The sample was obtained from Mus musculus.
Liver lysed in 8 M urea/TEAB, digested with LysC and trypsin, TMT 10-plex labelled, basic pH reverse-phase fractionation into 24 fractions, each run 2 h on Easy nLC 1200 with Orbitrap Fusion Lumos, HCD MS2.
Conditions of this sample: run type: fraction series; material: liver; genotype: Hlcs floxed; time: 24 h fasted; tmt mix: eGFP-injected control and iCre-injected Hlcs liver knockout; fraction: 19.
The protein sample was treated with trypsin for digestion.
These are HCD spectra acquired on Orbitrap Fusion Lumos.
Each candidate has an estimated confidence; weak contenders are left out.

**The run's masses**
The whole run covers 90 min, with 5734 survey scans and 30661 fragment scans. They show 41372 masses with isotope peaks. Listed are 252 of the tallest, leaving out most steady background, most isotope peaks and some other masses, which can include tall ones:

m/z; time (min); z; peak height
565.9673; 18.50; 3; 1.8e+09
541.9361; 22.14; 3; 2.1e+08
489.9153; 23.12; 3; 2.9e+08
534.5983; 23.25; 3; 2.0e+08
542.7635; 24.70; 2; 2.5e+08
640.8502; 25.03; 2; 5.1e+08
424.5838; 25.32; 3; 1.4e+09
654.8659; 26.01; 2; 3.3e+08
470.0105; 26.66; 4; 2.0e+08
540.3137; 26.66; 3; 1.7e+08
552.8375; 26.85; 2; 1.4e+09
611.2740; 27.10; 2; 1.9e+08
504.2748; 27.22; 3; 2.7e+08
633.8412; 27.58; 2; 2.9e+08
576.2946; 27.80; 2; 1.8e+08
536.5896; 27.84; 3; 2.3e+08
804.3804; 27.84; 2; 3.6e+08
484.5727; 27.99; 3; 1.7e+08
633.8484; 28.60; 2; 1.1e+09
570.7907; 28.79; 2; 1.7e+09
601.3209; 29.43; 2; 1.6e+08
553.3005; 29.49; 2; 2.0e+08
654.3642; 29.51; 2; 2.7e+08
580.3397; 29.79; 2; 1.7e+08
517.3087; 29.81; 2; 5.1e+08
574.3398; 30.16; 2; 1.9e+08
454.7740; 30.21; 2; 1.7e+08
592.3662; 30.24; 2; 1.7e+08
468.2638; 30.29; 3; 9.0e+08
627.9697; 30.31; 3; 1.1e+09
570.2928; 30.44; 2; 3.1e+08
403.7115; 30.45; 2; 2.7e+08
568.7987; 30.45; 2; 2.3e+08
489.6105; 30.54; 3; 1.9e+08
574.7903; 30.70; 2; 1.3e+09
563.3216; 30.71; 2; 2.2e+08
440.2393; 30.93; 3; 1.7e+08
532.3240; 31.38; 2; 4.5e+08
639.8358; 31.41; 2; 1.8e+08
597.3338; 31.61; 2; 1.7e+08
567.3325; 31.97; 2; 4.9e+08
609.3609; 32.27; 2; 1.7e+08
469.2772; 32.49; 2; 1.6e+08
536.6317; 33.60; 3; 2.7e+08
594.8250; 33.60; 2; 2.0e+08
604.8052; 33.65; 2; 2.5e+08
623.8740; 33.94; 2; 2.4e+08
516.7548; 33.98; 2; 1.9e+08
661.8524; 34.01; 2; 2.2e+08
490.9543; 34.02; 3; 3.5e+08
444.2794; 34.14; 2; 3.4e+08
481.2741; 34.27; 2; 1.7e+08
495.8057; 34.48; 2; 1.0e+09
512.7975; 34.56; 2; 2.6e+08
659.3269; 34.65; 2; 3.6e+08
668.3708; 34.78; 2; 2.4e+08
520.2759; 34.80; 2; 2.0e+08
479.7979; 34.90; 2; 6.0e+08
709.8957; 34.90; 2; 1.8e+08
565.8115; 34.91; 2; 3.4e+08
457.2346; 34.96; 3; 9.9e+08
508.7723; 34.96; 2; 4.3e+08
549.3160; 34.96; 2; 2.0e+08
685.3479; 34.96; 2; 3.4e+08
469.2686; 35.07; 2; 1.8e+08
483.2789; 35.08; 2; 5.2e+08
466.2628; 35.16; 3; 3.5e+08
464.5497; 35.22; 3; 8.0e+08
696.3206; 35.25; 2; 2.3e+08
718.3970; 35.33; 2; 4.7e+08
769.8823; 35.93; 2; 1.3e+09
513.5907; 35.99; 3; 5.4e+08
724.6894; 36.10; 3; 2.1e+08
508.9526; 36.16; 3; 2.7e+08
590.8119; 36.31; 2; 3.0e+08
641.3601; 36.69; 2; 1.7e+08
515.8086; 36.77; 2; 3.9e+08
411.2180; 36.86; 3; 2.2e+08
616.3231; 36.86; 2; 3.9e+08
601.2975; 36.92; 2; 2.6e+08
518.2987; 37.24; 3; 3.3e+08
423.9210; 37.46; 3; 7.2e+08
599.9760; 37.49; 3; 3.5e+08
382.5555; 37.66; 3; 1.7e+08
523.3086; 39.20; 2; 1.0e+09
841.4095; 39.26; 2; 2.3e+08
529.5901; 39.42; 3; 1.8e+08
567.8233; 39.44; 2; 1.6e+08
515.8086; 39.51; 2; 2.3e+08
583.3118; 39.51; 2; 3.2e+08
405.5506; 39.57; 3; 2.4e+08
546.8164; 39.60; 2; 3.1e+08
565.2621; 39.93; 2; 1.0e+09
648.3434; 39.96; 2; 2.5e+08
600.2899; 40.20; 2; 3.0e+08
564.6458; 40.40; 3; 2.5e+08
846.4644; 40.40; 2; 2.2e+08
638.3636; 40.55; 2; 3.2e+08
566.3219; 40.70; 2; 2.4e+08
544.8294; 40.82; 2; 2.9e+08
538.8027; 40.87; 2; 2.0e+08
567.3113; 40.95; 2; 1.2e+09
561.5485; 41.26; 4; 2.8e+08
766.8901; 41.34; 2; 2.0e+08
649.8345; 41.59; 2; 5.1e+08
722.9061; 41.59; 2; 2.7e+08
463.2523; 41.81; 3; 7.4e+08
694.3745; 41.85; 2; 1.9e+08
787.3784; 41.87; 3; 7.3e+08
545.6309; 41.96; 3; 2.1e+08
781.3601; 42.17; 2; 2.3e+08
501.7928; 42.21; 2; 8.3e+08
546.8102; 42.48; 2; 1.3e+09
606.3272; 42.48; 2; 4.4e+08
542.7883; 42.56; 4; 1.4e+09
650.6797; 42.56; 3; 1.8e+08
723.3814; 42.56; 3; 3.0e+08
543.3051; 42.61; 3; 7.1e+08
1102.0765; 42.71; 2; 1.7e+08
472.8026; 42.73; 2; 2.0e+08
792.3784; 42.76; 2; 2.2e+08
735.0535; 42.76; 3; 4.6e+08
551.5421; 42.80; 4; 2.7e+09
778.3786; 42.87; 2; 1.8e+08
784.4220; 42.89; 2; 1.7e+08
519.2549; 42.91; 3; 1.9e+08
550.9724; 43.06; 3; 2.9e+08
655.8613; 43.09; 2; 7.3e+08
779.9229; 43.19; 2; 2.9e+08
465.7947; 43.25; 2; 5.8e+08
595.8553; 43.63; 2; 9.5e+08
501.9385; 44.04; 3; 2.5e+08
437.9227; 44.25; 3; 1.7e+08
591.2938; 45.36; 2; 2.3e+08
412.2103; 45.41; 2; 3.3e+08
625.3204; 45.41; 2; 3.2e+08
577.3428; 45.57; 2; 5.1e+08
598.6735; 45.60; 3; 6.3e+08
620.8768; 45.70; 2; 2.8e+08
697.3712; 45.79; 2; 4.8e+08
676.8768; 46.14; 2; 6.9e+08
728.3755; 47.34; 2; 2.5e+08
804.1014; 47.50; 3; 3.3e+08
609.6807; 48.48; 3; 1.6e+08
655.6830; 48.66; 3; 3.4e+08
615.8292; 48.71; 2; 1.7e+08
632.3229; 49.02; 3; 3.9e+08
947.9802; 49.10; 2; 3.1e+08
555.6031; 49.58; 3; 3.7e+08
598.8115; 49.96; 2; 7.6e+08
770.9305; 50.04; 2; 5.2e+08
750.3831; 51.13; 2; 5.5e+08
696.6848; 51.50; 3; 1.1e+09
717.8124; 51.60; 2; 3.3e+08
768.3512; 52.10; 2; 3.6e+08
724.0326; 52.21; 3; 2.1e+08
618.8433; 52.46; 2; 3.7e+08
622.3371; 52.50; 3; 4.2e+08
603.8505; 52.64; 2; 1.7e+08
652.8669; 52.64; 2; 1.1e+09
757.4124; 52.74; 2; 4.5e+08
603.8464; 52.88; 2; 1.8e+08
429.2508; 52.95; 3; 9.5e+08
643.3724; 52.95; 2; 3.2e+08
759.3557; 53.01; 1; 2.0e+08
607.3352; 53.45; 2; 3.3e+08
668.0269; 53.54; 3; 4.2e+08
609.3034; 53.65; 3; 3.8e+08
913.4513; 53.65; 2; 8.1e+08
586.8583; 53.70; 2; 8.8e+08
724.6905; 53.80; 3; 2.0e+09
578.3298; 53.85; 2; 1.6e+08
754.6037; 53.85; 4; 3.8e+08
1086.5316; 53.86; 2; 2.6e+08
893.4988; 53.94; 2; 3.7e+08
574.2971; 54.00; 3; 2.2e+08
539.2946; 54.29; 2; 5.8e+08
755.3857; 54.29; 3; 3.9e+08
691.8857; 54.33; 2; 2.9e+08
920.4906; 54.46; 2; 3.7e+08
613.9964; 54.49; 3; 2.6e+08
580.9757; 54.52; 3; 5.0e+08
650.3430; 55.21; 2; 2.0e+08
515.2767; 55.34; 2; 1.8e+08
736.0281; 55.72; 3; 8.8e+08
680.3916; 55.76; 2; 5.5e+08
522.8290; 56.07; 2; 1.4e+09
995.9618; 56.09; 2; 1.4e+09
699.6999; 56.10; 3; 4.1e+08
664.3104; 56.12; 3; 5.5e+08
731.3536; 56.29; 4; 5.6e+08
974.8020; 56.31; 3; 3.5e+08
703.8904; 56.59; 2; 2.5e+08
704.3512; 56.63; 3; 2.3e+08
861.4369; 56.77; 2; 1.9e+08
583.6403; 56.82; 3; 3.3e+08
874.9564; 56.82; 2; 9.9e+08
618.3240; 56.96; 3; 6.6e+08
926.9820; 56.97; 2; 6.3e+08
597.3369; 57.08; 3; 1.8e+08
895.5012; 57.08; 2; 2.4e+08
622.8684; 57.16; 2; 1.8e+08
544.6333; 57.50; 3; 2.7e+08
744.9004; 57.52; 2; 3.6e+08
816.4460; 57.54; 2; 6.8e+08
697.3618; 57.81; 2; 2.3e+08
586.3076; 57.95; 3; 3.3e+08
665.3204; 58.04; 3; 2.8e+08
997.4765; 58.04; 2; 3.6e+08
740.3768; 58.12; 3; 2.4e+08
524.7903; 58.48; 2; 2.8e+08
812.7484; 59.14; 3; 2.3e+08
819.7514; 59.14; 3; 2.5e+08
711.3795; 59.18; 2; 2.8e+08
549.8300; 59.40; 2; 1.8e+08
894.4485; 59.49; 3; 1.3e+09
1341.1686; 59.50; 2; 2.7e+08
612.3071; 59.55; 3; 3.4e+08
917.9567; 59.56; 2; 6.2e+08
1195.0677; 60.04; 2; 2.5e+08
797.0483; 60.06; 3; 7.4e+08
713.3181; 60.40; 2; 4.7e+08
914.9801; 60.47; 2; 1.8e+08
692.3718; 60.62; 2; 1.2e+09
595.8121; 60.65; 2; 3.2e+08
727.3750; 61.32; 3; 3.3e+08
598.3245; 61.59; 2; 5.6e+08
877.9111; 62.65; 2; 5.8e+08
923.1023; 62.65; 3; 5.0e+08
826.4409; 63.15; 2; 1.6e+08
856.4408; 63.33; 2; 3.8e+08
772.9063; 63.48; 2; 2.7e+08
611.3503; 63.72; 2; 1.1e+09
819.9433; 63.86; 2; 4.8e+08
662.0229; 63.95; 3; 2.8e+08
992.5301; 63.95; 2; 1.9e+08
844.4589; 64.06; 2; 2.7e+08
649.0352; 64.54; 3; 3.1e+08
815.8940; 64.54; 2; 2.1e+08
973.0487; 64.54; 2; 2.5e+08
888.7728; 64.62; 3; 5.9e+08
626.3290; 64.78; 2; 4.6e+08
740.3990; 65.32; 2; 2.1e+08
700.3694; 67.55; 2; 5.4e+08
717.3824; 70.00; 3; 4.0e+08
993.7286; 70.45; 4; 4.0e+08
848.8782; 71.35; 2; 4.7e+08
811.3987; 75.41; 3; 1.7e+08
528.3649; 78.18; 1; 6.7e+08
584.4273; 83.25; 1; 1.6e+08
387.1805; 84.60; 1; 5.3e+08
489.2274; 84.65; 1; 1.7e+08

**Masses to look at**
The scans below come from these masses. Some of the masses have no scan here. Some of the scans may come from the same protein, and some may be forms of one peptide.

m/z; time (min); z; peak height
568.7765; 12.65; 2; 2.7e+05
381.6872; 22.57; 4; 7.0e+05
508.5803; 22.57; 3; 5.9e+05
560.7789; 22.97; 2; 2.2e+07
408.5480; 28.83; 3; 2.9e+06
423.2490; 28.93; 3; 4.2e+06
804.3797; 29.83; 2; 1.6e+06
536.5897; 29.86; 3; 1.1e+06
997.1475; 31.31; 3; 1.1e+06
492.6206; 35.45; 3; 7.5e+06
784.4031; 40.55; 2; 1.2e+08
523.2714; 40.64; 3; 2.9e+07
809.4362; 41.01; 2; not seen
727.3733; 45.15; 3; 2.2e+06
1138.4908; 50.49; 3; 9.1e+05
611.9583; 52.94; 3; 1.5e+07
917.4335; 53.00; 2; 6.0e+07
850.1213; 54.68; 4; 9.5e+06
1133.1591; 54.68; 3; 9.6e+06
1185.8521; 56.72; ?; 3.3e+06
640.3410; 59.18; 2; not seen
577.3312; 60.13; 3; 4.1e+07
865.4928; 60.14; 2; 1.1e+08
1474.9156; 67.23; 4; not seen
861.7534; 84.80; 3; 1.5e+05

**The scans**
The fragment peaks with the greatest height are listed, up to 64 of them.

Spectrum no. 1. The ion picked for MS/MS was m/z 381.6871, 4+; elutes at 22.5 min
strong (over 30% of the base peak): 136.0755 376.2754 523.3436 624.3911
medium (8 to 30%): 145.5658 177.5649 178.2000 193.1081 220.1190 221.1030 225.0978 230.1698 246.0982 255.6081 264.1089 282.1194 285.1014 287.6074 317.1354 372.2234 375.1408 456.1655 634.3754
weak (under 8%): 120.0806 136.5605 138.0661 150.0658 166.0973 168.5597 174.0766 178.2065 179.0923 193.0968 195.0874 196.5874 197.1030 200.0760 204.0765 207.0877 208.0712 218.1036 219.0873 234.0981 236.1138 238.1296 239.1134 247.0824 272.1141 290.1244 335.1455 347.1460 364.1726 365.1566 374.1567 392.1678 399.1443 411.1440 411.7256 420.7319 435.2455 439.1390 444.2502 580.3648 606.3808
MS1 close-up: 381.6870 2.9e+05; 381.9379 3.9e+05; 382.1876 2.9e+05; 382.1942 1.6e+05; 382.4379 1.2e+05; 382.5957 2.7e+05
Fragment annotation: {"120.0806": "Imm-F", "136.0755": "Imm-Y", "197.1030": "internal-SH-CO", "200.0760": "b3++", "207.0877": "internal-SH-H2O", "221.1030": "b2-CH4SO+", "225.0978": "internal-SH", "230.1698": "cleaved tag", "239.1134": "internal-HT", "264.1089": "internal-GSH-H2O", "282.1194": "internal-GSH", "285.1014": "b2+", "335.1455": "b3-CH4SO+", "372.2234": "y4-H2O++", "376.2754": "y1+", "392.1678": "b4-CH4SO+", "399.1443": "b3+", "439.1390": "b4-NH3+", "444.2502": "y6-H2O++", "456.1655": "b4+", "523.3436": "y2+", "606.3808": "y3-H2O+", "624.3911": "y3+"}
ID: HM(ox)NGYGSHTFK(tmt)
How sure: confident, 98%
Next best: none
From: Catalase (Cat, P24270)

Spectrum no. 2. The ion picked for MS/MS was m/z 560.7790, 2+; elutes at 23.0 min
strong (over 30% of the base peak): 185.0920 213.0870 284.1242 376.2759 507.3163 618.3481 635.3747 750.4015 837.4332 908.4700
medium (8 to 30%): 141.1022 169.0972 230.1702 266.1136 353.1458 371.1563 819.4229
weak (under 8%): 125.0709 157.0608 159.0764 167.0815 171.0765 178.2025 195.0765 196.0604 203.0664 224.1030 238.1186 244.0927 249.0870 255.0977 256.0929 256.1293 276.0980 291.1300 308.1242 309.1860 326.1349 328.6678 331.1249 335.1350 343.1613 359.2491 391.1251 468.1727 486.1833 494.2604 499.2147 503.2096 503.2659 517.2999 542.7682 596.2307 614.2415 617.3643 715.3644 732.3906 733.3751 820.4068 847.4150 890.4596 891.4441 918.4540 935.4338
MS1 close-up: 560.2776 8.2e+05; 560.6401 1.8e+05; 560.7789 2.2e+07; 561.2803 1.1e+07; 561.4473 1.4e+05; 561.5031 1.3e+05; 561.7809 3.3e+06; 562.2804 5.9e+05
Fragment annotation: {"141.1022": "internal-PA-CO", "159.0764": "internal-AS", "169.0972": "internal-PA", "185.0920": "a2+", "195.0765": "b2-H2O+", "203.0664": "internal-SD", "213.0870": "b2+", "230.1702": "cleaved tag", "244.0927": "internal-DQ", "256.1293": "a3+", "266.1136": "b3-H2O+", "284.1242": "b3+", "331.1249": "internal-SDQ", "343.1613": "a4+", "353.1458": "b4-H2O+", "359.2491": "y1-NH3+", "371.1563": "b4+", "376.2759": "y1+", "468.1727": "b5-H2O+", "486.1833": "b5+", "494.2604": "y7-H2O++", "499.2147": "internal-PASDQ", "503.2659": "y7++", "507.3163": "y2+", "596.2307": "b6-H2O+", "614.2415": "b6+", "617.3643": "y3-H2O+", "618.3481": "y3-NH3+", "635.3747": "y3+", "732.3906": "y4-H2O+", "733.3751": "y4-NH3+", "750.4015": "y4+", "819.4229": "y5-H2O+", "820.4068": "y5-NH3+", "837.4332": "y5+", "890.4596": "y6-H2O+", "891.4441": "y6-NH3+", "908.4700": "y6+"}
ID: DPASDQMK(tmt)
How sure: confident, 99%
Next best: none
From: Catalase (Cat, P24270)

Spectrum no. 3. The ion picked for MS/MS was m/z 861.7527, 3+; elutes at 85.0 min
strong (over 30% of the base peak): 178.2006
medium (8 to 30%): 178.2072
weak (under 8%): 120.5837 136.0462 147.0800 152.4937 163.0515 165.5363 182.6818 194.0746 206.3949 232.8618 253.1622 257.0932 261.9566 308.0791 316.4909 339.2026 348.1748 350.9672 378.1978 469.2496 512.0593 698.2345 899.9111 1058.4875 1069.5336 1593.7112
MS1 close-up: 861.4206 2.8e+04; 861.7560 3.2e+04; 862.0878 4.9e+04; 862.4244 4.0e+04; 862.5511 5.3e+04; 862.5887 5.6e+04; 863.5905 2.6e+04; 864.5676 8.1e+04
Fragment annotation: no assignments
ID: no reliable match

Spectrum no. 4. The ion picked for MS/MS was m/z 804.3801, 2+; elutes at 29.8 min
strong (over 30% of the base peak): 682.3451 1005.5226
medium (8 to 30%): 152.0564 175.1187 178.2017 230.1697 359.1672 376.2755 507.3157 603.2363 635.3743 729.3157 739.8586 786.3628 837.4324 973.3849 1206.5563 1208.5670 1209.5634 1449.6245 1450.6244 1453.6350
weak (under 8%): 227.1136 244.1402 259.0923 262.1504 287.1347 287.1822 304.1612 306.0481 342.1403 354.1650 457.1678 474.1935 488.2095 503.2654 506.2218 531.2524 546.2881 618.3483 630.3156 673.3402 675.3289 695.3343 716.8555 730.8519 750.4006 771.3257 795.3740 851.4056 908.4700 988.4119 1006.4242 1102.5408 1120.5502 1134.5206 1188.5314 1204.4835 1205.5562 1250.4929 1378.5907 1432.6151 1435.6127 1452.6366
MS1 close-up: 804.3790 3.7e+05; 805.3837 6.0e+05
Against scan 2, this peptide measures about 487.20 Da heavier. Shared peaks include that scan's y1+, y2+, y3+, y4+, y5+, y6+ and y7++. Moved by the same mass: that scan's b3+ to 771.3257 (b7+ here), b5+ to 973.3849 (b9+ here).
Fragment annotation: {"230.1697": "cleaved tag", "244.1402": "internal-SR", "359.1672": "internal-DSR", "376.2755": "y1+", "474.1935": "internal-DSRD", "488.2095": "b4+", "503.2654": "y7++", "507.3157": "y2+", "603.2363": "b5+", "618.3483": "y3-NH3+", "630.3156": "y9-NH3++", "635.3743": "y3+", "673.3402": "y10-H2O++", "682.3451": "y10++", "730.8519": "y11-H2O++", "739.8586": "y11++", "750.4006": "y4+", "771.3257": "b7+", "795.3740": "precursor-H2O++", "837.4324": "y5+", "908.4700": "y6+", "973.3849": "b9+", "1005.5226": "y7+", "1102.5408": "y8-H2O+", "1120.5502": "y8+"}
ID: (ac)-SDSRDPASDQMK(tmt)
How sure: confident, 99%
Next best: none
From: Catalase (Cat, P24270)

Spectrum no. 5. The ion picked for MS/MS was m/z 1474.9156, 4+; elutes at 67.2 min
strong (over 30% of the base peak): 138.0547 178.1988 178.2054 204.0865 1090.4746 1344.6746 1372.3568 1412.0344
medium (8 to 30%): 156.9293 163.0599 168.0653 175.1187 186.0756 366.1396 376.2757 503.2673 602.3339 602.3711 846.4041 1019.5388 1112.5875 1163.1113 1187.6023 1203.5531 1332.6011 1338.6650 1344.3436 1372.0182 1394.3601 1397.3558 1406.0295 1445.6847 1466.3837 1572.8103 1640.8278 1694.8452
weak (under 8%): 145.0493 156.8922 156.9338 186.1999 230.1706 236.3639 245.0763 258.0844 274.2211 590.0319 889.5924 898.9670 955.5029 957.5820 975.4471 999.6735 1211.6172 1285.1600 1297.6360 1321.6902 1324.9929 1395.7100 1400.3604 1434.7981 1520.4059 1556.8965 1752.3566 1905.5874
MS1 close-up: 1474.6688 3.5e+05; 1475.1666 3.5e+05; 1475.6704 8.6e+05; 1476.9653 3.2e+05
Fragment annotation: {"138.0547": "ox HexNAc fragment", "168.0653": "ox HexNAc-2H2O", "175.1187": "y1+", "186.0756": "ox HexNAc-H2O", "204.0865": "ox HexNAc", "230.1706": "cleaved tag", "245.0763": "internal-ED", "366.1396": "ox HexHexNAc", "503.2673": "b3+", "602.3339": "b4+", "846.4041": "b6+", "898.9670": "y17++", "955.5029": "y18++", "975.4471": "b7+", "1019.5388": "y19++", "1090.4746": "b8+", "1112.5875": "y21++", "1163.1113": "y22++", "1187.6023": "y11+", "1203.5531": "b9+", "1211.6172": "y23-NH3++", "1285.1600": "y24-NH3++", "1332.6011": "b10+", "1344.3436": "Y0+++", "1344.6746": "Y0+++ isotope", "1412.0344": "Y1+++", "1445.6847": "b11+", "1640.8278": "y16+"}
ID: (tmt)-GSEVEDEDLELFN(HexNAc2Hex9)TSVQLRPPSTAPGPETAAFIER via the M+1 peak
How sure: fairly confident, 90%
Next best: none
From: ER membrane protein complex subunit 10 (Emc10, Q3TAS6)

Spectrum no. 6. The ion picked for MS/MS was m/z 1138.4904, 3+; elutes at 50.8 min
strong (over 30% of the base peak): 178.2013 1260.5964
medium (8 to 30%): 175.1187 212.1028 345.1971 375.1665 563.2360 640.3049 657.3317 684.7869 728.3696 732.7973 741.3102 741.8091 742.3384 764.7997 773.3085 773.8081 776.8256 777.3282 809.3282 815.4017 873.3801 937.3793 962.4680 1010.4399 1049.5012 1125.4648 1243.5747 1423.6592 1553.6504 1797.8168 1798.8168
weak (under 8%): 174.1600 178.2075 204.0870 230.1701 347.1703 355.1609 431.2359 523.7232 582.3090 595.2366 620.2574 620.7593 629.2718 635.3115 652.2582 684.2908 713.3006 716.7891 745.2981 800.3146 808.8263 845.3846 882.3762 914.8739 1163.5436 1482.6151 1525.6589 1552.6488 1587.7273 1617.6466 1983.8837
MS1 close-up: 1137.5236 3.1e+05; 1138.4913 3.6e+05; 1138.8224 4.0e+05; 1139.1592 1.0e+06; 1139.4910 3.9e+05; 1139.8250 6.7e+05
Fragment annotation: {"175.1187": "y1+", "212.1028": "internal-PN", "230.1701": "cleaved tag", "345.1971": "b1+", "355.1609": "internal-PEQ", "375.1665": "internal-PNY", "431.2359": "y3+", "595.2366": "b8++", "640.3049": "y5-NH3+", "652.2582": "b9++", "657.3317": "y5+", "728.3696": "y6+", "764.7997": "b12-NH3++", "773.3085": "b12++", "773.8081": "b12++ isotope", "800.3146": "b13-NH3++", "808.8263": "b13++", "815.4017": "y7+", "873.3801": "b6-CH4SO+", "937.3793": "b6+", "962.4680": "y8+", "1010.4399": "b7-CH4SO+", "1049.5012": "y9+", "1125.4648": "b8-CH4SO+", "1163.5436": "y10+", "1243.5747": "y11-NH3+", "1260.5964": "y11+", "1423.6592": "y12+", "1552.6488": "b13-CH4SO+", "1553.6504": "b13-CH4SO+ isotope", "1797.8168": "y15+", "1798.8168": "y15+ isotope"}
ID: (tmt)-DGPMC(cam)M(ox)HDNQGGAPNYYPNSFSAPEQQR
How sure: tentative, 50%
Next best: (tmt)-DGPM(ox)C(cam)MHDNQGGAPNYYPNSFSAPEQQR [tentative, 50%]
The doubt is over which residue is modified.
From: Catalase (Cat, P24270)

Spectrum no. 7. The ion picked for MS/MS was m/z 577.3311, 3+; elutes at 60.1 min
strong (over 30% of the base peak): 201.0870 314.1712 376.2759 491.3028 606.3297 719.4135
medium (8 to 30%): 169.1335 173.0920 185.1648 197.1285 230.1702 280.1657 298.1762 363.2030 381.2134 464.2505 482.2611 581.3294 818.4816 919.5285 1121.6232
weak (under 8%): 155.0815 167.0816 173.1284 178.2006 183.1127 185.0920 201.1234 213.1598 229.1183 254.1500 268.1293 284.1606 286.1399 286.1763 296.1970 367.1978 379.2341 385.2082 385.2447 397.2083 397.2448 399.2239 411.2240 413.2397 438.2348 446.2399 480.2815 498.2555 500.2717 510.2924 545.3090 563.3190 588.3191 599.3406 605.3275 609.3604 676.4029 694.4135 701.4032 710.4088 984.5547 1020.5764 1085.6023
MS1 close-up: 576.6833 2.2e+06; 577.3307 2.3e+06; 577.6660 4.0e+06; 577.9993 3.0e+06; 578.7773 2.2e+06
Fragment annotation: {"169.1335": "internal-VP-CO", "173.0920": "a2+", "173.1284": "internal-VT-CO", "183.1127": "internal-VT-H2O", "185.1648": "internal-IV-CO", "197.1285": "internal-VP", "201.0870": "b2+", "201.1234": "internal-VT", "213.1598": "internal-IV", "229.1183": "internal-LD", "230.1702": "cleaved tag", "280.1657": "internal-PVT-H2O", "286.1763": "a3+", "296.1970": "internal-VPV", "298.1762": "internal-PVT", "314.1712": "b3+", "376.2759": "y1+", "385.2447": "a4+", "397.2448": "internal-VPVT", "399.2239": "internal-PVTT", "413.2397": "b4+", "491.3028": "y2+", "500.2717": "internal-PVTTT", "510.2924": "b5+", "588.3191": "y3-H2O+", "599.3406": "internal-PVTTTV", "606.3297": "y3+", "609.3604": "b6+", "701.4032": "y4-H2O+", "710.4088": "b7+", "719.4135": "y4+", "818.4816": "y5+", "919.5285": "y6+", "1020.5764": "y7+", "1121.6232": "y8+"}
ID: AEIVPVTTTVLDDK(tmt)
How sure: confident, 99%
Next best: none
From: 3-ketoacyl-CoA thiolase A, peroxisomal (Acaa1a, Q921H8)

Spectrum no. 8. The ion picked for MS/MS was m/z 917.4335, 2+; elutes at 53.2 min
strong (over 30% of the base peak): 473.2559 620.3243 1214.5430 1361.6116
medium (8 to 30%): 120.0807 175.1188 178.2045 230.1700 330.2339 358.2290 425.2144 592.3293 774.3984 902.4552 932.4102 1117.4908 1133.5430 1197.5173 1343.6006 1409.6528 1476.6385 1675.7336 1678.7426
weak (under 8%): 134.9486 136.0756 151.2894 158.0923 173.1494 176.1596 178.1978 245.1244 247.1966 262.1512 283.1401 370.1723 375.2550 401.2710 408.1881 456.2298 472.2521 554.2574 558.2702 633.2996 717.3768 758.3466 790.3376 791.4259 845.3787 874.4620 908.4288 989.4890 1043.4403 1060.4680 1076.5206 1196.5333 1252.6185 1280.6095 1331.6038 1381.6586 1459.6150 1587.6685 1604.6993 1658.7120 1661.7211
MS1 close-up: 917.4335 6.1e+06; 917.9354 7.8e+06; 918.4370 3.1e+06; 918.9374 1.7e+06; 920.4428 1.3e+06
Fragment annotation: {"120.0807": "Imm-F", "136.0756": "Imm-Y", "158.0923": "y1-NH3+", "175.1188": "y1+", "230.1700": "cleaved tag", "245.1244": "y2-NH3+", "262.1512": "y2+", "283.1401": "internal-PGQ", "330.2339": "a1+", "358.2290": "b1+", "370.1723": "internal-PGQS", "408.1881": "y3-NH3+", "425.2144": "y3+", "456.2298": "b2-NH3+", "473.2559": "b2+", "554.2574": "y4+", "592.3293": "a3+", "620.3243": "b3+", "717.3768": "b4+", "758.3466": "y6+", "774.3984": "b5+", "845.3787": "y7+", "874.4620": "a6+", "902.4552": "b6+", "908.4288": "precursor-H2O++", "932.4102": "y8+", "989.4890": "b7+", "1043.4403": "y9-NH3+", "1060.4680": "y9+", "1076.5206": "b8+", "1117.4908": "y10+", "1133.5430": "b9+", "1196.5333": "y11-H2O+", "1197.5173": "y11-NH3+", "1214.5430": "y11+", "1252.6185": "a10+", "1280.6095": "b10+", "1343.6006": "y12-H2O+", "1361.6116": "y12+", "1381.6586": "a11+", "1409.6528": "b11+", "1459.6150": "y13-NH3+", "1476.6385": "y13+"}
ID: (tmt)-QDFPGQSSGFEYSR
How sure: confident, 99%
Next best: none
From: Cystathionine gamma-lyase (Cth, Q8VCN5)

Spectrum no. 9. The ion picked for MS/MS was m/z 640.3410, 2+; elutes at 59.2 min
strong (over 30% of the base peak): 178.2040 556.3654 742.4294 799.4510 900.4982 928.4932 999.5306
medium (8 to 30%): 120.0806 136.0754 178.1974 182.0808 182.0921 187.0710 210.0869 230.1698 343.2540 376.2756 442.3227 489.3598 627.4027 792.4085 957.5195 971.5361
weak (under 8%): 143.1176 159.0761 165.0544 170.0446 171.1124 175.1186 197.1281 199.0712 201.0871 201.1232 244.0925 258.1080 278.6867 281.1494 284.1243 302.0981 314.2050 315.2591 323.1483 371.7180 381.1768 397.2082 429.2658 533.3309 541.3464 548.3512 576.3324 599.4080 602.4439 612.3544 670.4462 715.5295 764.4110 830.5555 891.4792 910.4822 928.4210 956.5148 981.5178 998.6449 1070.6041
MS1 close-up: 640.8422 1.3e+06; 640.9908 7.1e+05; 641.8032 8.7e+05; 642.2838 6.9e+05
Fragment annotation: {"136.0754": "Imm-Y", "143.1176": "internal-AV-CO", "159.0761": "internal-AD-CO", "171.1124": "internal-AV", "182.0808": "y1+", "187.0710": "internal-AD", "201.0871": "internal-EA", "230.1698": "cleaved tag", "244.0925": "internal-ADG", "258.1080": "internal-GEA", "281.1494": "y2+", "302.0981": "internal-DGE", "315.2591": "a1+", "343.2540": "b1+", "442.3227": "b2+", "556.3654": "b3+", "599.4080": "a4+", "627.4027": "b4+", "742.4294": "b5+", "799.4510": "b6+", "900.4982": "a7+", "910.4822": "b7-H2O+", "928.4932": "b7+", "971.5361": "a8+", "981.5178": "b8-H2O+", "999.5306": "b8+"}
ID: (tmt)-LVNADGEAVY
How sure: confident, 99%
Next best: none
From: Catalase (Cat, P24270)

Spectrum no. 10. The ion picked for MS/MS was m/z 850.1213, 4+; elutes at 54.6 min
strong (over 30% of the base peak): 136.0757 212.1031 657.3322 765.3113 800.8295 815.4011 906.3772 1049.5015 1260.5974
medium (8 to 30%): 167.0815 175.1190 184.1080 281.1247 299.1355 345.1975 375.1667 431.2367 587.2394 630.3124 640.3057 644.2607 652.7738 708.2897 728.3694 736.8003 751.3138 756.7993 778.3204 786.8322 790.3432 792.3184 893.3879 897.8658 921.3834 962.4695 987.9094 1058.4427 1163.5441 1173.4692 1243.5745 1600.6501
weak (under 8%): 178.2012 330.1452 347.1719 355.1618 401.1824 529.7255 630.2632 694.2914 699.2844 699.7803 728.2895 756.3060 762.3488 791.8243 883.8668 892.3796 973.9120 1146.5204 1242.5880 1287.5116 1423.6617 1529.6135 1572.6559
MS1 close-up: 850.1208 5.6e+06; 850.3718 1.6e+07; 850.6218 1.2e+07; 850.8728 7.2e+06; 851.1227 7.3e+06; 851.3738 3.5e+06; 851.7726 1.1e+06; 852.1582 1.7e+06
Fragment annotation: {"136.0757": "Imm-Y", "175.1190": "y1+", "184.1080": "internal-PN-CO", "212.1031": "internal-PN", "281.1247": "internal-PNS-H2O", "299.1355": "internal-PNS", "345.1975": "b1+", "355.1618": "internal-PEQ", "375.1667": "internal-PNY", "431.2367": "y3+", "529.7255": "b7++", "587.2394": "b8++", "630.3124": "b4+", "640.3057": "y5-NH3+", "644.2607": "b9++", "657.3322": "y5+", "699.2844": "b10-H2O++", "699.7803": "b10-NH3++", "708.2897": "b10++", "728.2895": "b11-NH3++", "728.3694": "y6+", "736.8003": "b11++", "756.3060": "b12-H2O++", "756.7993": "b12-NH3++", "762.3488": "a5+", "765.3113": "b12++", "790.3432": "b5+", "791.8243": "b13-H2O++", "792.3184": "b13-NH3++", "800.8295": "b13++", "815.4011": "y7+", "893.3879": "a6+", "897.8658": "b15-NH3++", "906.3772": "b15++", "921.3834": "b6+", "962.4695": "y8+", "987.9094": "b16++", "1049.5015": "y9+", "1058.4427": "b7+", "1146.5204": "y10-NH3+", "1163.5441": "y10+", "1173.4692": "b8+", "1242.5880": "y11-H2O+", "1243.5745": "y11-NH3+", "1260.5974": "y11+", "1287.5116": "b9+", "1423.6617": "y12+", "1529.6135": "b12+", "1572.6559": "a13+", "1600.6501": "b13+"}
ID: (tmt)-DGPMC(cam)MHDNQGGAPNYYPNSFSAPEQQR
How sure: confident, 99%
Next best: none
From: Catalase (Cat, P24270)

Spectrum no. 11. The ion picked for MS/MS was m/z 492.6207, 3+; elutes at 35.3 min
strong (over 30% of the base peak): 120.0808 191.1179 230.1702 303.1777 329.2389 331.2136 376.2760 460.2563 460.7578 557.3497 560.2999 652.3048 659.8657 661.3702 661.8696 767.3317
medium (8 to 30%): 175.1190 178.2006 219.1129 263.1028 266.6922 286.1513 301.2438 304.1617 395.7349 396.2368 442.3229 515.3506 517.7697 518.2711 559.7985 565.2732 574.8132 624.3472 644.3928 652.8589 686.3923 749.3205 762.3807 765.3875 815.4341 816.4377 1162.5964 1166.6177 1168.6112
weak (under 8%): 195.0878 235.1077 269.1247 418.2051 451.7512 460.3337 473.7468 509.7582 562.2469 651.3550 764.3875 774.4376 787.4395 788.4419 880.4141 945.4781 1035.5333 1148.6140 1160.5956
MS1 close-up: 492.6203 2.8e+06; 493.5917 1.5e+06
Fragment annotation: {"230.1702": "cleaved tag", "266.6922": "y2++", "301.2438": "a1+", "329.2389": "b1+", "331.2136": "y3++", "376.2760": "y1+", "395.7349": "y4++", "442.3229": "b2+", "460.2563": "y5++", "515.3506": "y2-NH3+", "517.7697": "y6++", "557.3497": "b3+", "644.3928": "y3-NH3+", "686.3923": "b4+", "787.4395": "a5+", "815.4341": "b5+"}
ID: (tmt)-VLN(deam)EEERK(tmt)
How sure: confident, 99%
Next best: none
From: Catalase (Cat, P24270)

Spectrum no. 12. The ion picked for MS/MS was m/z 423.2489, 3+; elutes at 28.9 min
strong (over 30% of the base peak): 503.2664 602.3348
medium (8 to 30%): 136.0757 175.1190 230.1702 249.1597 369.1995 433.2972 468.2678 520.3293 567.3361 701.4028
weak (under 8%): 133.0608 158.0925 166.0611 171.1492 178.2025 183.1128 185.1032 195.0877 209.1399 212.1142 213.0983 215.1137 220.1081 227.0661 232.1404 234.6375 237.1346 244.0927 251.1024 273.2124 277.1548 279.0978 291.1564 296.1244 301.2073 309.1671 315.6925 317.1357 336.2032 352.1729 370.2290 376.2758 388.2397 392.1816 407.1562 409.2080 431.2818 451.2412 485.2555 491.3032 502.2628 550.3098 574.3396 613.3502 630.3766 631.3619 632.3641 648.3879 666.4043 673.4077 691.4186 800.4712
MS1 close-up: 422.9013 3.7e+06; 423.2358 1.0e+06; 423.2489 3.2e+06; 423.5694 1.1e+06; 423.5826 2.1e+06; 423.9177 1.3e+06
Fragment annotation: {"158.0925": "y1-NH3+", "175.1190": "y1+", "185.1032": "y3++", "195.0877": "internal-HG", "209.1399": "internal-VH-CO", "215.1137": "y2-NH3+", "230.1702": "cleaved tag", "232.1404": "y2+", "234.6375": "y4++", "237.1346": "internal-VH", "273.2124": "a1+", "301.2073": "b1+", "336.2032": "internal-VVH", "352.1729": "y3-NH3+", "369.1995": "y3+", "370.2290": "b2-H2O+", "388.2397": "b2+", "451.2412": "y4-NH3+", "468.2678": "y4+", "485.2555": "b3-H2O+", "503.2664": "b3+", "550.3098": "y5-NH3+", "567.3361": "y5+", "574.3396": "a4+", "602.3348": "b4+", "666.4043": "y6+", "673.4077": "a5+", "701.4028": "b5+", "800.4712": "b6+"}
ID: (tmt)-ASDVVVVHGR
How sure: confident, 99%
Next best: none
From: 3-ketoacyl-CoA thiolase A, peroxisomal (Acaa1a, Q921H8) (or a close relative)

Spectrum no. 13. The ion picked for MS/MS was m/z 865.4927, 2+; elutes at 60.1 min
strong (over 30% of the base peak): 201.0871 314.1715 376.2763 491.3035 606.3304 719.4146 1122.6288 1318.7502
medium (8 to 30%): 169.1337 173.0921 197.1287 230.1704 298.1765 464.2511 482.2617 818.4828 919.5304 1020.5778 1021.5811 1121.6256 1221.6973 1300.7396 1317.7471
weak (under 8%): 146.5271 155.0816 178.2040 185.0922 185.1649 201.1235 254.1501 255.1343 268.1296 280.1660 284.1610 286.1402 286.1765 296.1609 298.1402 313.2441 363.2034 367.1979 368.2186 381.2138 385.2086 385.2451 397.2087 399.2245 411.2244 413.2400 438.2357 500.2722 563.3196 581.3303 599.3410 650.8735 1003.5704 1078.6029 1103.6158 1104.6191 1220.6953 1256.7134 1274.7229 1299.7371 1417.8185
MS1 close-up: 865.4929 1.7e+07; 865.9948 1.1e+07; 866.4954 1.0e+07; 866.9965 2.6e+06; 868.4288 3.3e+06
The same neutral mass as scan 7, in a different charge state and at about the same time. Shared peaks include that scan's y1+, y2+, y3+, y4+, y5+, y6+, y7+ and y8+.
Fragment annotation: {"169.1337": "internal-VP-CO", "173.0921": "a2+", "197.1287": "internal-VP", "201.0871": "b2+", "201.1235": "internal-VT", "230.1704": "cleaved tag", "280.1660": "internal-PVT-H2O", "286.1765": "a3+", "296.1609": "b3-H2O+", "298.1765": "internal-PVT", "314.1715": "b3+", "376.2763": "y1+", "385.2451": "a4+", "399.2245": "internal-PVTT", "413.2400": "b4+", "491.3035": "y2+", "500.2722": "internal-PVTTT", "599.3410": "internal-PVTTTV", "606.3304": "y3+", "719.4146": "y4+", "818.4828": "y5+", "919.5304": "y6+", "1020.5778": "y7+", "1021.5811": "y7+ isotope", "1103.6158": "y8-H2O+", "1121.6256": "y8+", "1220.6953": "y9+", "1299.7371": "y10-H2O+", "1317.7471": "y10+"}
ID: AEIVPVTTTVLDDK(tmt)
How sure: confident, 99%
Next best: none
From: 3-ketoacyl-CoA thiolase A, peroxisomal (Acaa1a, Q921H8)

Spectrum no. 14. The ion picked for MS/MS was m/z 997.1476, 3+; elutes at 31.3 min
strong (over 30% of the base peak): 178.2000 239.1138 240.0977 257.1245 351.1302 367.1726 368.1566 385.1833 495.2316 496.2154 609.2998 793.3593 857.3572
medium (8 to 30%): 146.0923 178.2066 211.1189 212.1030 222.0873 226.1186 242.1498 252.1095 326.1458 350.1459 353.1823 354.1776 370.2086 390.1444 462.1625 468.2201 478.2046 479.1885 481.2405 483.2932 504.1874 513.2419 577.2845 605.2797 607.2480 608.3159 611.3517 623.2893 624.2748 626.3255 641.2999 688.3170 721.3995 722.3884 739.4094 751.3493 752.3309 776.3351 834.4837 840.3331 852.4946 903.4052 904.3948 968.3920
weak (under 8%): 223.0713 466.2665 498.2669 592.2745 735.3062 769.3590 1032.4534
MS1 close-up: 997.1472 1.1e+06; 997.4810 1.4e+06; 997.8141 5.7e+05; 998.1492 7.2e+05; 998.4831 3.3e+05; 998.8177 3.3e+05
Fragment annotation: {"226.1186": "internal-QP", "239.1138": "b2-H2O+", "240.0977": "b2-NH3+", "242.1498": "internal-QL", "252.1095": "internal-NH", "257.1245": "b2+", "326.1458": "y3-CH4SO+", "354.1776": "internal-QQP", "367.1726": "b3-H2O+", "368.1566": "b3-NH3+", "370.2086": "internal-QQL", "385.1833": "b3+", "390.1444": "y3+", "468.2201": "internal-PQQN", "483.2932": "internal-QQLL", "495.2316": "b4-H2O+", "496.2154": "b4-NH3+", "498.2669": "internal-QQQL", "504.1874": "y4+", "513.2419": "b4+", "605.2797": "internal-PQQNH", "608.3159": "b5-H2O+", "609.2998": "b5-NH3+", "626.3255": "b5+", "721.3995": "b6-H2O+", "722.3884": "b6-NH3+", "739.4094": "b6+", "793.3593": "y7-CH4SO+", "834.4837": "b7-H2O+", "840.3331": "y7-NH3+", "852.4946": "b7+", "857.3572": "y7+", "968.3920": "y8-NH3+"}
ID: QQQQLLIQQQQQQQQQQPQQNHM(ox)S
How sure: fairly confident, 85%
Next best: none
From: Protein lin-7 homolog A (Lin7a, Q8JZS0)

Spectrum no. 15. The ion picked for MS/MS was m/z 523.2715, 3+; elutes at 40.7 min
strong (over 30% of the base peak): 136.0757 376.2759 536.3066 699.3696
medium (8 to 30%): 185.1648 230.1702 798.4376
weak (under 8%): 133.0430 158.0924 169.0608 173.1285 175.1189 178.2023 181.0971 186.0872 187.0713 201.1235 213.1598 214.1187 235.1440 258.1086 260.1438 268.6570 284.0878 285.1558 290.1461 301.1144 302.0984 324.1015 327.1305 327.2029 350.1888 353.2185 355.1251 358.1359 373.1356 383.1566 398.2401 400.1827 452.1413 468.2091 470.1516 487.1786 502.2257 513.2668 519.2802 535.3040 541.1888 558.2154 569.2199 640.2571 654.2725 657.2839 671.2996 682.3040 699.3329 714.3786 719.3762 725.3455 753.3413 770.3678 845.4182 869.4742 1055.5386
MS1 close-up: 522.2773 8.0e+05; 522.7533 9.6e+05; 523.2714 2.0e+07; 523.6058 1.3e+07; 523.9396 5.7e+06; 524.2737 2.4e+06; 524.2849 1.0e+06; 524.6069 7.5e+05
Fragment annotation: {"133.0430": "Imm-C(cam)", "136.0757": "Imm-Y", "158.0924": "internal-NA-CO", "185.1648": "a2+", "186.0872": "internal-NA", "187.0713": "internal-AD", "213.1598": "b2+", "214.1187": "internal-VN", "230.1702": "cleaved tag", "258.1086": "internal-GEA", "260.1438": "y2-NH3++", "268.6570": "y2++", "284.0878": "internal-DGE-H2O", "285.1558": "internal-VNA", "301.1144": "internal-NAD", "302.0984": "internal-DGE", "324.1015": "internal-YC(cam)", "327.2029": "b3+", "350.1888": "y3++", "358.1359": "internal-NADG", "373.1356": "internal-ADGE", "376.2759": "y1+", "398.2401": "b4+", "400.1827": "internal-VNAD", "513.2668": "b5+", "519.2802": "y2-NH3+", "536.3066": "y2+", "682.3040": "b7-NH3+", "699.3329": "b7+", "699.3696": "y3+", "753.3413": "b8-NH3+", "770.3678": "b8+", "798.4376": "y4+", "869.4742": "y5+", "1055.5386": "y7+"}
ID: LVNADGEAVYC(cam)K(tmt)
How sure: confident, 99%
Next best: none
From: Catalase (Cat, P24270)

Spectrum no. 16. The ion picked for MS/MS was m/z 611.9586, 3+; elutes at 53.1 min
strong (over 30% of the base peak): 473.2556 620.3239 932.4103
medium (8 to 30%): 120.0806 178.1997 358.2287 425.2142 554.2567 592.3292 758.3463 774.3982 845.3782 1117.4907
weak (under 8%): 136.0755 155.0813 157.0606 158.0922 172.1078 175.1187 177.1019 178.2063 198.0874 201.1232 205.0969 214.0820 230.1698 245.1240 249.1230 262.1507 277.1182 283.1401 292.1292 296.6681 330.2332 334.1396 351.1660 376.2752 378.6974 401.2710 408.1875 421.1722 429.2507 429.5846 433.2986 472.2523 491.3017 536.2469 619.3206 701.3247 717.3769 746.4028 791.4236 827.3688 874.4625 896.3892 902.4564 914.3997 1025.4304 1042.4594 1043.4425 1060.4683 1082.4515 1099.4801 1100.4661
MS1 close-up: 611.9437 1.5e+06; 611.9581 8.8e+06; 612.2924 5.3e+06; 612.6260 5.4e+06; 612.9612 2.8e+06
The same neutral mass as scan 8, at another charge and at about the same time. Shared peaks include scan 8's y2+, y3+, y4+, y6+, y7+, y8+, y9+ and y10+.
Fragment annotation: {"120.0806": "Imm-F", "136.0755": "Imm-Y", "155.0813": "internal-PG", "158.0922": "y1-NH3+", "175.1187": "y1+", "177.1019": "internal-GF-CO", "205.0969": "internal-GF", "230.1698": "cleaved tag", "245.1240": "y2-NH3+", "249.1230": "internal-FE-CO", "262.1507": "y2+", "277.1182": "internal-FE", "283.1401": "internal-PGQ", "292.1292": "internal-SGF", "330.2332": "a1+", "334.1396": "internal-GFE", "351.1660": "y5++", "358.2287": "b1+", "408.1875": "y3-NH3+", "421.1722": "internal-SGFE", "425.2142": "y3+", "473.2556": "b2+", "536.2469": "y4-H2O+", "554.2567": "y4+", "592.3292": "a3+", "620.3239": "b3+", "701.3247": "y5+", "717.3769": "b4+", "746.4028": "a5+", "758.3463": "y6+", "774.3982": "b5+", "827.3688": "y7-H2O+", "845.3782": "y7+", "874.4625": "a6+", "902.4564": "b6+", "914.3997": "y8-H2O+", "932.4103": "y8+", "1042.4594": "y9-H2O+", "1043.4425": "y9-NH3+", "1060.4683": "y9+", "1099.4801": "y10-H2O+", "1100.4661": "y10-NH3+", "1117.4907": "y10+"}
ID: (tmt)-QDFPGQSSGFEYSR
How sure: confident, 99%
Next best: none
From: Cystathionine gamma-lyase (Cth, Q8VCN5)

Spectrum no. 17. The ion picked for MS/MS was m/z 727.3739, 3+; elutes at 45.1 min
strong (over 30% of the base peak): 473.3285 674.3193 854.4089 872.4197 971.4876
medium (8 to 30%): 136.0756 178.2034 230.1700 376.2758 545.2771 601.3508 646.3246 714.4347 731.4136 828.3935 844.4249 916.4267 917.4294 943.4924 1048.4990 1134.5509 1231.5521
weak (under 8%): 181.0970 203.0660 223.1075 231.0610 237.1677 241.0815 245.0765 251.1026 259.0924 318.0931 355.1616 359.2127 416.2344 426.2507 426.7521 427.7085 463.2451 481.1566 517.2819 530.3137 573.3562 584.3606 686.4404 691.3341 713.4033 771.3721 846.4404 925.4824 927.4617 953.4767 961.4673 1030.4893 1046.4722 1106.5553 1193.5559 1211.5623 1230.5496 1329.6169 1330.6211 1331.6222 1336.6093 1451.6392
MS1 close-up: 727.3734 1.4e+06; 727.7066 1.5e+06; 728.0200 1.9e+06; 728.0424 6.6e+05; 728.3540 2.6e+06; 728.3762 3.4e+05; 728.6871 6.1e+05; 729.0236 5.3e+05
Fragment annotation: {"230.1700": "cleaved tag", "426.2507": "b6++", "530.3137": "b3+", "573.3562": "a4+", "601.3508": "b4+", "686.4404": "a5+", "714.4347": "b5+", "916.4267": "y7+", "1230.5496": "y10+", "1329.6169": "y11+"}
ID: (tmt)-ATQAIHVGQEPEQWNSR
How sure: tentative, 55%
Next best: none
From: Cystathionine gamma-lyase (Cth, Q8VCN5), if the peptide is right

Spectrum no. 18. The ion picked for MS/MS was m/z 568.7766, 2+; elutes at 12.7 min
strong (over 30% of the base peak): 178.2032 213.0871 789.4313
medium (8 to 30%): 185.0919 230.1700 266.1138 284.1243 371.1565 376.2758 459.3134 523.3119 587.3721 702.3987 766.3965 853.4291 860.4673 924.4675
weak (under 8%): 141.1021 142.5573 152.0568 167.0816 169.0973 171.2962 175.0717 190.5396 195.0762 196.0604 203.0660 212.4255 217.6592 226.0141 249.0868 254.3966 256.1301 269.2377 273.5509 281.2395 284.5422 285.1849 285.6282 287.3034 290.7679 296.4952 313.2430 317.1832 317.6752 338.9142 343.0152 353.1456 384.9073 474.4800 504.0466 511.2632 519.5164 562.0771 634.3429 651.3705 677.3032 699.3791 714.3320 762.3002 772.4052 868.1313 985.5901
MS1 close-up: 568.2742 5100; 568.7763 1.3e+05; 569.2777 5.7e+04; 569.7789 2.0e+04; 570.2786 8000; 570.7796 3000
Relative to scan 2, the neutral mass is about 16.00 Da heavier. The peaks in common include scan 2's b2+, b3+, b4+ and y1+. Shifted by that mass: that scan's y2+ to 523.3119, y3+ to 651.3705, y4+ to 766.3965, y5+ to 853.4291, y6+ to 924.4675.
Fragment annotation: {"185.0919": "a2+", "195.0762": "b2-H2O+", "213.0871": "b2+", "230.1700": "cleaved tag", "256.1301": "a3+", "266.1138": "b3-H2O+", "284.1243": "b3+", "353.1456": "b4-H2O+", "371.1565": "b4+", "376.2758": "y1+", "459.3134": "y2-CH4SO+", "511.2632": "y7++", "523.3119": "y2+", "587.3721": "y3-CH4SO+", "634.3429": "y3-NH3+", "651.3705": "y3+", "702.3987": "y4-CH4SO+", "766.3965": "y4+", "789.4313": "y5-CH4SO+", "853.4291": "y5+", "860.4673": "y6-CH4SO+", "924.4675": "y6+"}
ID: DPASDQM(ox)K(tmt)
How sure: confident, 99%
Next best: none
From: Catalase (Cat, P24270)

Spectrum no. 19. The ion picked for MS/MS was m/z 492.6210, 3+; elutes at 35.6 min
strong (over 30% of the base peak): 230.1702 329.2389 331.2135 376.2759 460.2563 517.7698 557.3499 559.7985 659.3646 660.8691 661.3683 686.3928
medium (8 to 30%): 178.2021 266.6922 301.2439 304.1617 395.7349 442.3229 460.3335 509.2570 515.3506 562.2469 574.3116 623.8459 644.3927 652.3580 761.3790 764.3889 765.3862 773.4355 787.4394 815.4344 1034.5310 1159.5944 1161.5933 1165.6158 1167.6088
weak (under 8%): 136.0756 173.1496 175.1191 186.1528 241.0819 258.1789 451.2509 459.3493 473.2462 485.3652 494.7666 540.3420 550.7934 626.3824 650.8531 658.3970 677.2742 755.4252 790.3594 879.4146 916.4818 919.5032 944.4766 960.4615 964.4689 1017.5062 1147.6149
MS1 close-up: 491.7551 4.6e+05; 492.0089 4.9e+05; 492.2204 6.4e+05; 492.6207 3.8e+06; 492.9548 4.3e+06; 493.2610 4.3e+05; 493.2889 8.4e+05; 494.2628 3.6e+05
Same precursor as scan 11 and at about the same time. Shared peaks include scan 11's b4+, b5+, y1+, y2++, y3++, y4++, y5++ and y6++.
Fragment annotation: {"230.1702": "cleaved tag", "258.1789": "y2-NH3++", "266.6922": "y2++", "301.2439": "a1+", "329.2389": "b1+", "331.2135": "y3++", "376.2759": "y1+", "395.7349": "y4++", "442.3229": "b2+", "451.2509": "y5-H2O++", "460.2563": "y5++", "509.2570": "y6-NH3++", "515.3506": "y2-NH3+", "517.7698": "y6++", "550.7934": "b7++", "557.3499": "b3+", "574.3116": "y7++", "644.3927": "y3-NH3+", "658.3970": "a4+", "686.3928": "b4+", "773.4355": "y4-NH3+", "787.4394": "a5+", "815.4344": "b5+", "916.4818": "a6+", "919.5032": "y5+", "944.4766": "b6+", "1017.5062": "y6-NH3+", "1034.5310": "y6+", "1147.6149": "y7+"}
ID: (tmt)-VLN(deam)EEERK(tmt)
How sure: confident, 99%
Next best: none
From: Catalase (Cat, P24270)

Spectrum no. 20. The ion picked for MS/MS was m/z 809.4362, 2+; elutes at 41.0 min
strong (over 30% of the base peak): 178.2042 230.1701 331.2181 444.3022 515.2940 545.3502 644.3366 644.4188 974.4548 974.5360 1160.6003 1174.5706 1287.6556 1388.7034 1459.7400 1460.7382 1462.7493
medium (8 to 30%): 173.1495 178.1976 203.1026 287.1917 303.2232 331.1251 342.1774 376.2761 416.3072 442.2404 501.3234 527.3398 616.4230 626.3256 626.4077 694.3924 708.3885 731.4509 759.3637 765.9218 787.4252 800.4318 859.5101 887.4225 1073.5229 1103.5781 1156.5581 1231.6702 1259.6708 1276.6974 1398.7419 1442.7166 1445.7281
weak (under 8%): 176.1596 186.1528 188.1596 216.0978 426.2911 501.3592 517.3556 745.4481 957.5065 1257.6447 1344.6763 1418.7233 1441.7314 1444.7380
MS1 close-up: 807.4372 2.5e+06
Fragment annotation: {"203.1026": "y2+", "216.0978": "internal-SQ", "230.1701": "cleaved tag", "303.2232": "a1+", "331.1251": "internal-SQD", "331.2181": "b1+", "342.1774": "y3-NH3+", "416.3072": "a2+", "426.2911": "b2-H2O+", "442.2404": "internal-EGVR", "444.3022": "b2+", "515.2940": "y5+", "517.3556": "a3+", "527.3398": "b3-H2O+", "545.3502": "b3+", "616.4230": "a4+", "626.3256": "y6-H2O+", "626.4077": "b4-H2O+", "644.3366": "y6+", "644.4188": "b4+", "708.3885": "b11++", "731.4509": "b5+", "759.3637": "y7+", "800.4318": "precursor-H2O++", "859.5101": "b6+", "887.4225": "y8+", "957.5065": "b7-NH3+", "974.4548": "y9+", "974.5360": "b7+", "1073.5229": "y10+", "1103.5781": "b8+", "1156.5581": "y11-H2O+", "1160.6003": "b9+", "1174.5706": "y11+", "1231.6702": "a10+", "1259.6708": "b10+", "1287.6556": "y12+", "1398.7419": "b11-NH3+"}
ID: (tmt)-TITVSQDEGVRPS
How sure: confident, 99%
Next best: none
From: 3-ketoacyl-CoA thiolase A, peroxisomal (Acaa1a, Q921H8) (or a close relative)

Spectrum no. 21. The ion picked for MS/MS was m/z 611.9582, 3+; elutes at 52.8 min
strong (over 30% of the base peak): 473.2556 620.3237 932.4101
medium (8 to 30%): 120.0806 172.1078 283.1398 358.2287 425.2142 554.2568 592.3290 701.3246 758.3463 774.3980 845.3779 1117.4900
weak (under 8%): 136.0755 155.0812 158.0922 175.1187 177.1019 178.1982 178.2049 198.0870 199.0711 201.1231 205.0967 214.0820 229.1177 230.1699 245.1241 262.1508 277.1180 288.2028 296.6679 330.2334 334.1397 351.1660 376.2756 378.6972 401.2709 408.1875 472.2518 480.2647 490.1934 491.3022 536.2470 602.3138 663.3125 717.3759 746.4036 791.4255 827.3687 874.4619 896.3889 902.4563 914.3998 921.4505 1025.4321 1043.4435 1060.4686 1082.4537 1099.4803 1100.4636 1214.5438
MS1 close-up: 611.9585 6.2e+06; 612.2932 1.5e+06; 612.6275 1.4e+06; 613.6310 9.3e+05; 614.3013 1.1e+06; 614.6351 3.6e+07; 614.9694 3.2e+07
Same neutral mass as scan 8, in a different charge state and at about the same time. The peaks in common include scan 8's y3+, y4+, y6+, y7+, y8+, y9+, y10+ and y11+.
Fragment annotation: {"120.0806": "Imm-F", "136.0755": "Imm-Y", "155.0812": "internal-PG", "158.0922": "y1-NH3+", "175.1187": "y1+", "177.1019": "internal-GF-CO", "205.0967": "internal-GF", "230.1699": "cleaved tag", "245.1241": "y2-NH3+", "262.1508": "y2+", "277.1180": "internal-FE", "283.1398": "internal-PGQ", "330.2334": "a1+", "334.1397": "internal-GFE", "351.1660": "y5++", "358.2287": "b1+", "408.1875": "y3-NH3+", "425.2142": "y3+", "473.2556": "b2+", "536.2470": "y4-H2O+", "554.2568": "y4+", "592.3290": "a3+", "602.3138": "b3-H2O+", "620.3237": "b3+", "701.3246": "y5+", "717.3759": "b4+", "746.4036": "a5+", "758.3463": "y6+", "774.3980": "b5+", "827.3687": "y7-H2O+", "845.3779": "y7+", "874.4619": "a6+", "902.4563": "b6+", "914.3998": "y8-H2O+", "932.4101": "y8+", "1043.4435": "y9-NH3+", "1060.4686": "y9+", "1099.4803": "y10-H2O+", "1100.4636": "y10-NH3+", "1117.4900": "y10+", "1214.5438": "y11+"}
ID: (tmt)-QDFPGQSSGFEYSR
How sure: confident, 99%
Next best: none
From: Cystathionine gamma-lyase (Cth, Q8VCN5)

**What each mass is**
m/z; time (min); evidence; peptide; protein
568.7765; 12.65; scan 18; DPASDQM(ox)K(tmt); Cat
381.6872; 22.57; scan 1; HM(ox)NGYGSHTFK(tmt); Cat
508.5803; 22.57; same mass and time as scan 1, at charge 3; HM(ox)NGYGSHTFK(tmt); Cat
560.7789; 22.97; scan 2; DPASDQMK(tmt); Cat
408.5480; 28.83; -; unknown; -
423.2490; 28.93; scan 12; (tmt)-ASDVVVVHGR; Acaa1a (or a close relative)
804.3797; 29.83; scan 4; (ac)-SDSRDPASDQMK(tmt); Cat
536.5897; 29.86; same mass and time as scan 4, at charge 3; (ac)-SDSRDPASDQMK(tmt); Cat
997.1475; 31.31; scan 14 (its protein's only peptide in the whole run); QQQQLLIQQQQQQQQQQPQQNHM(ox)S; Lin7a (rests on one peptide)
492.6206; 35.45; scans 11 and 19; (tmt)-VLN(deam)EEERK(tmt); Cat
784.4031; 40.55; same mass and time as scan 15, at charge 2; LVNADGEAVYC(cam)K(tmt); Cat
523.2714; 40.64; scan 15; LVNADGEAVYC(cam)K(tmt); Cat
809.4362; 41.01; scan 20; (tmt)-TITVSQDEGVRPS; Acaa1a (or a close relative)
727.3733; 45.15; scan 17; (tmt)-ATQAIHVGQEPEQWNSR (uncertain); Cth, if the peptide is right
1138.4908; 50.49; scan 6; (tmt)-DGPMC(cam)M(ox)HDNQGGAPNYYPNSFSAPEQQR (site uncertain); Cat
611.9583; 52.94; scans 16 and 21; (tmt)-QDFPGQSSGFEYSR; Cth
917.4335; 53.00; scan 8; (tmt)-QDFPGQSSGFEYSR; Cth
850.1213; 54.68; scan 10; (tmt)-DGPMC(cam)MHDNQGGAPNYYPNSFSAPEQQR; Cat
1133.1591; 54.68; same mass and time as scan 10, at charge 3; (tmt)-DGPMC(cam)MHDNQGGAPNYYPNSFSAPEQQR; Cat
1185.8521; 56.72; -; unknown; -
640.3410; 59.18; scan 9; (tmt)-LVNADGEAVY; Cat
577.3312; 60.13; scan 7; AEIVPVTTTVLDDK(tmt); Acaa1a
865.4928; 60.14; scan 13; AEIVPVTTTVLDDK(tmt); Acaa1a
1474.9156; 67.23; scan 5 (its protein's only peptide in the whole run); (tmt)-GSEVEDEDLELFN(HexNAc2Hex9)TSVQLRPPSTAPGPETAAFIER via the M+1 peak; Emc10 (rests on one peptide)
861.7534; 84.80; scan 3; unknown; -

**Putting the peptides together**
- Scans 1, 2, 4, 6, 9, 10, 11, 15, 18 and 19: 7 peptides of Catalase (Cat, P24270). These scans cover residues 2-13, 211-233, 389-416 and 450-457 of its 527 residues.
- Scans 7, 12, 13 and 20: 3 peptides of 3-ketoacyl-CoA thiolase A, peroxisomal (Acaa1a, Q921H8). These scans cover residues 35-44, 221-234 and 239-251 of its 424 residues. 2 of the peptides could also come from a close relative.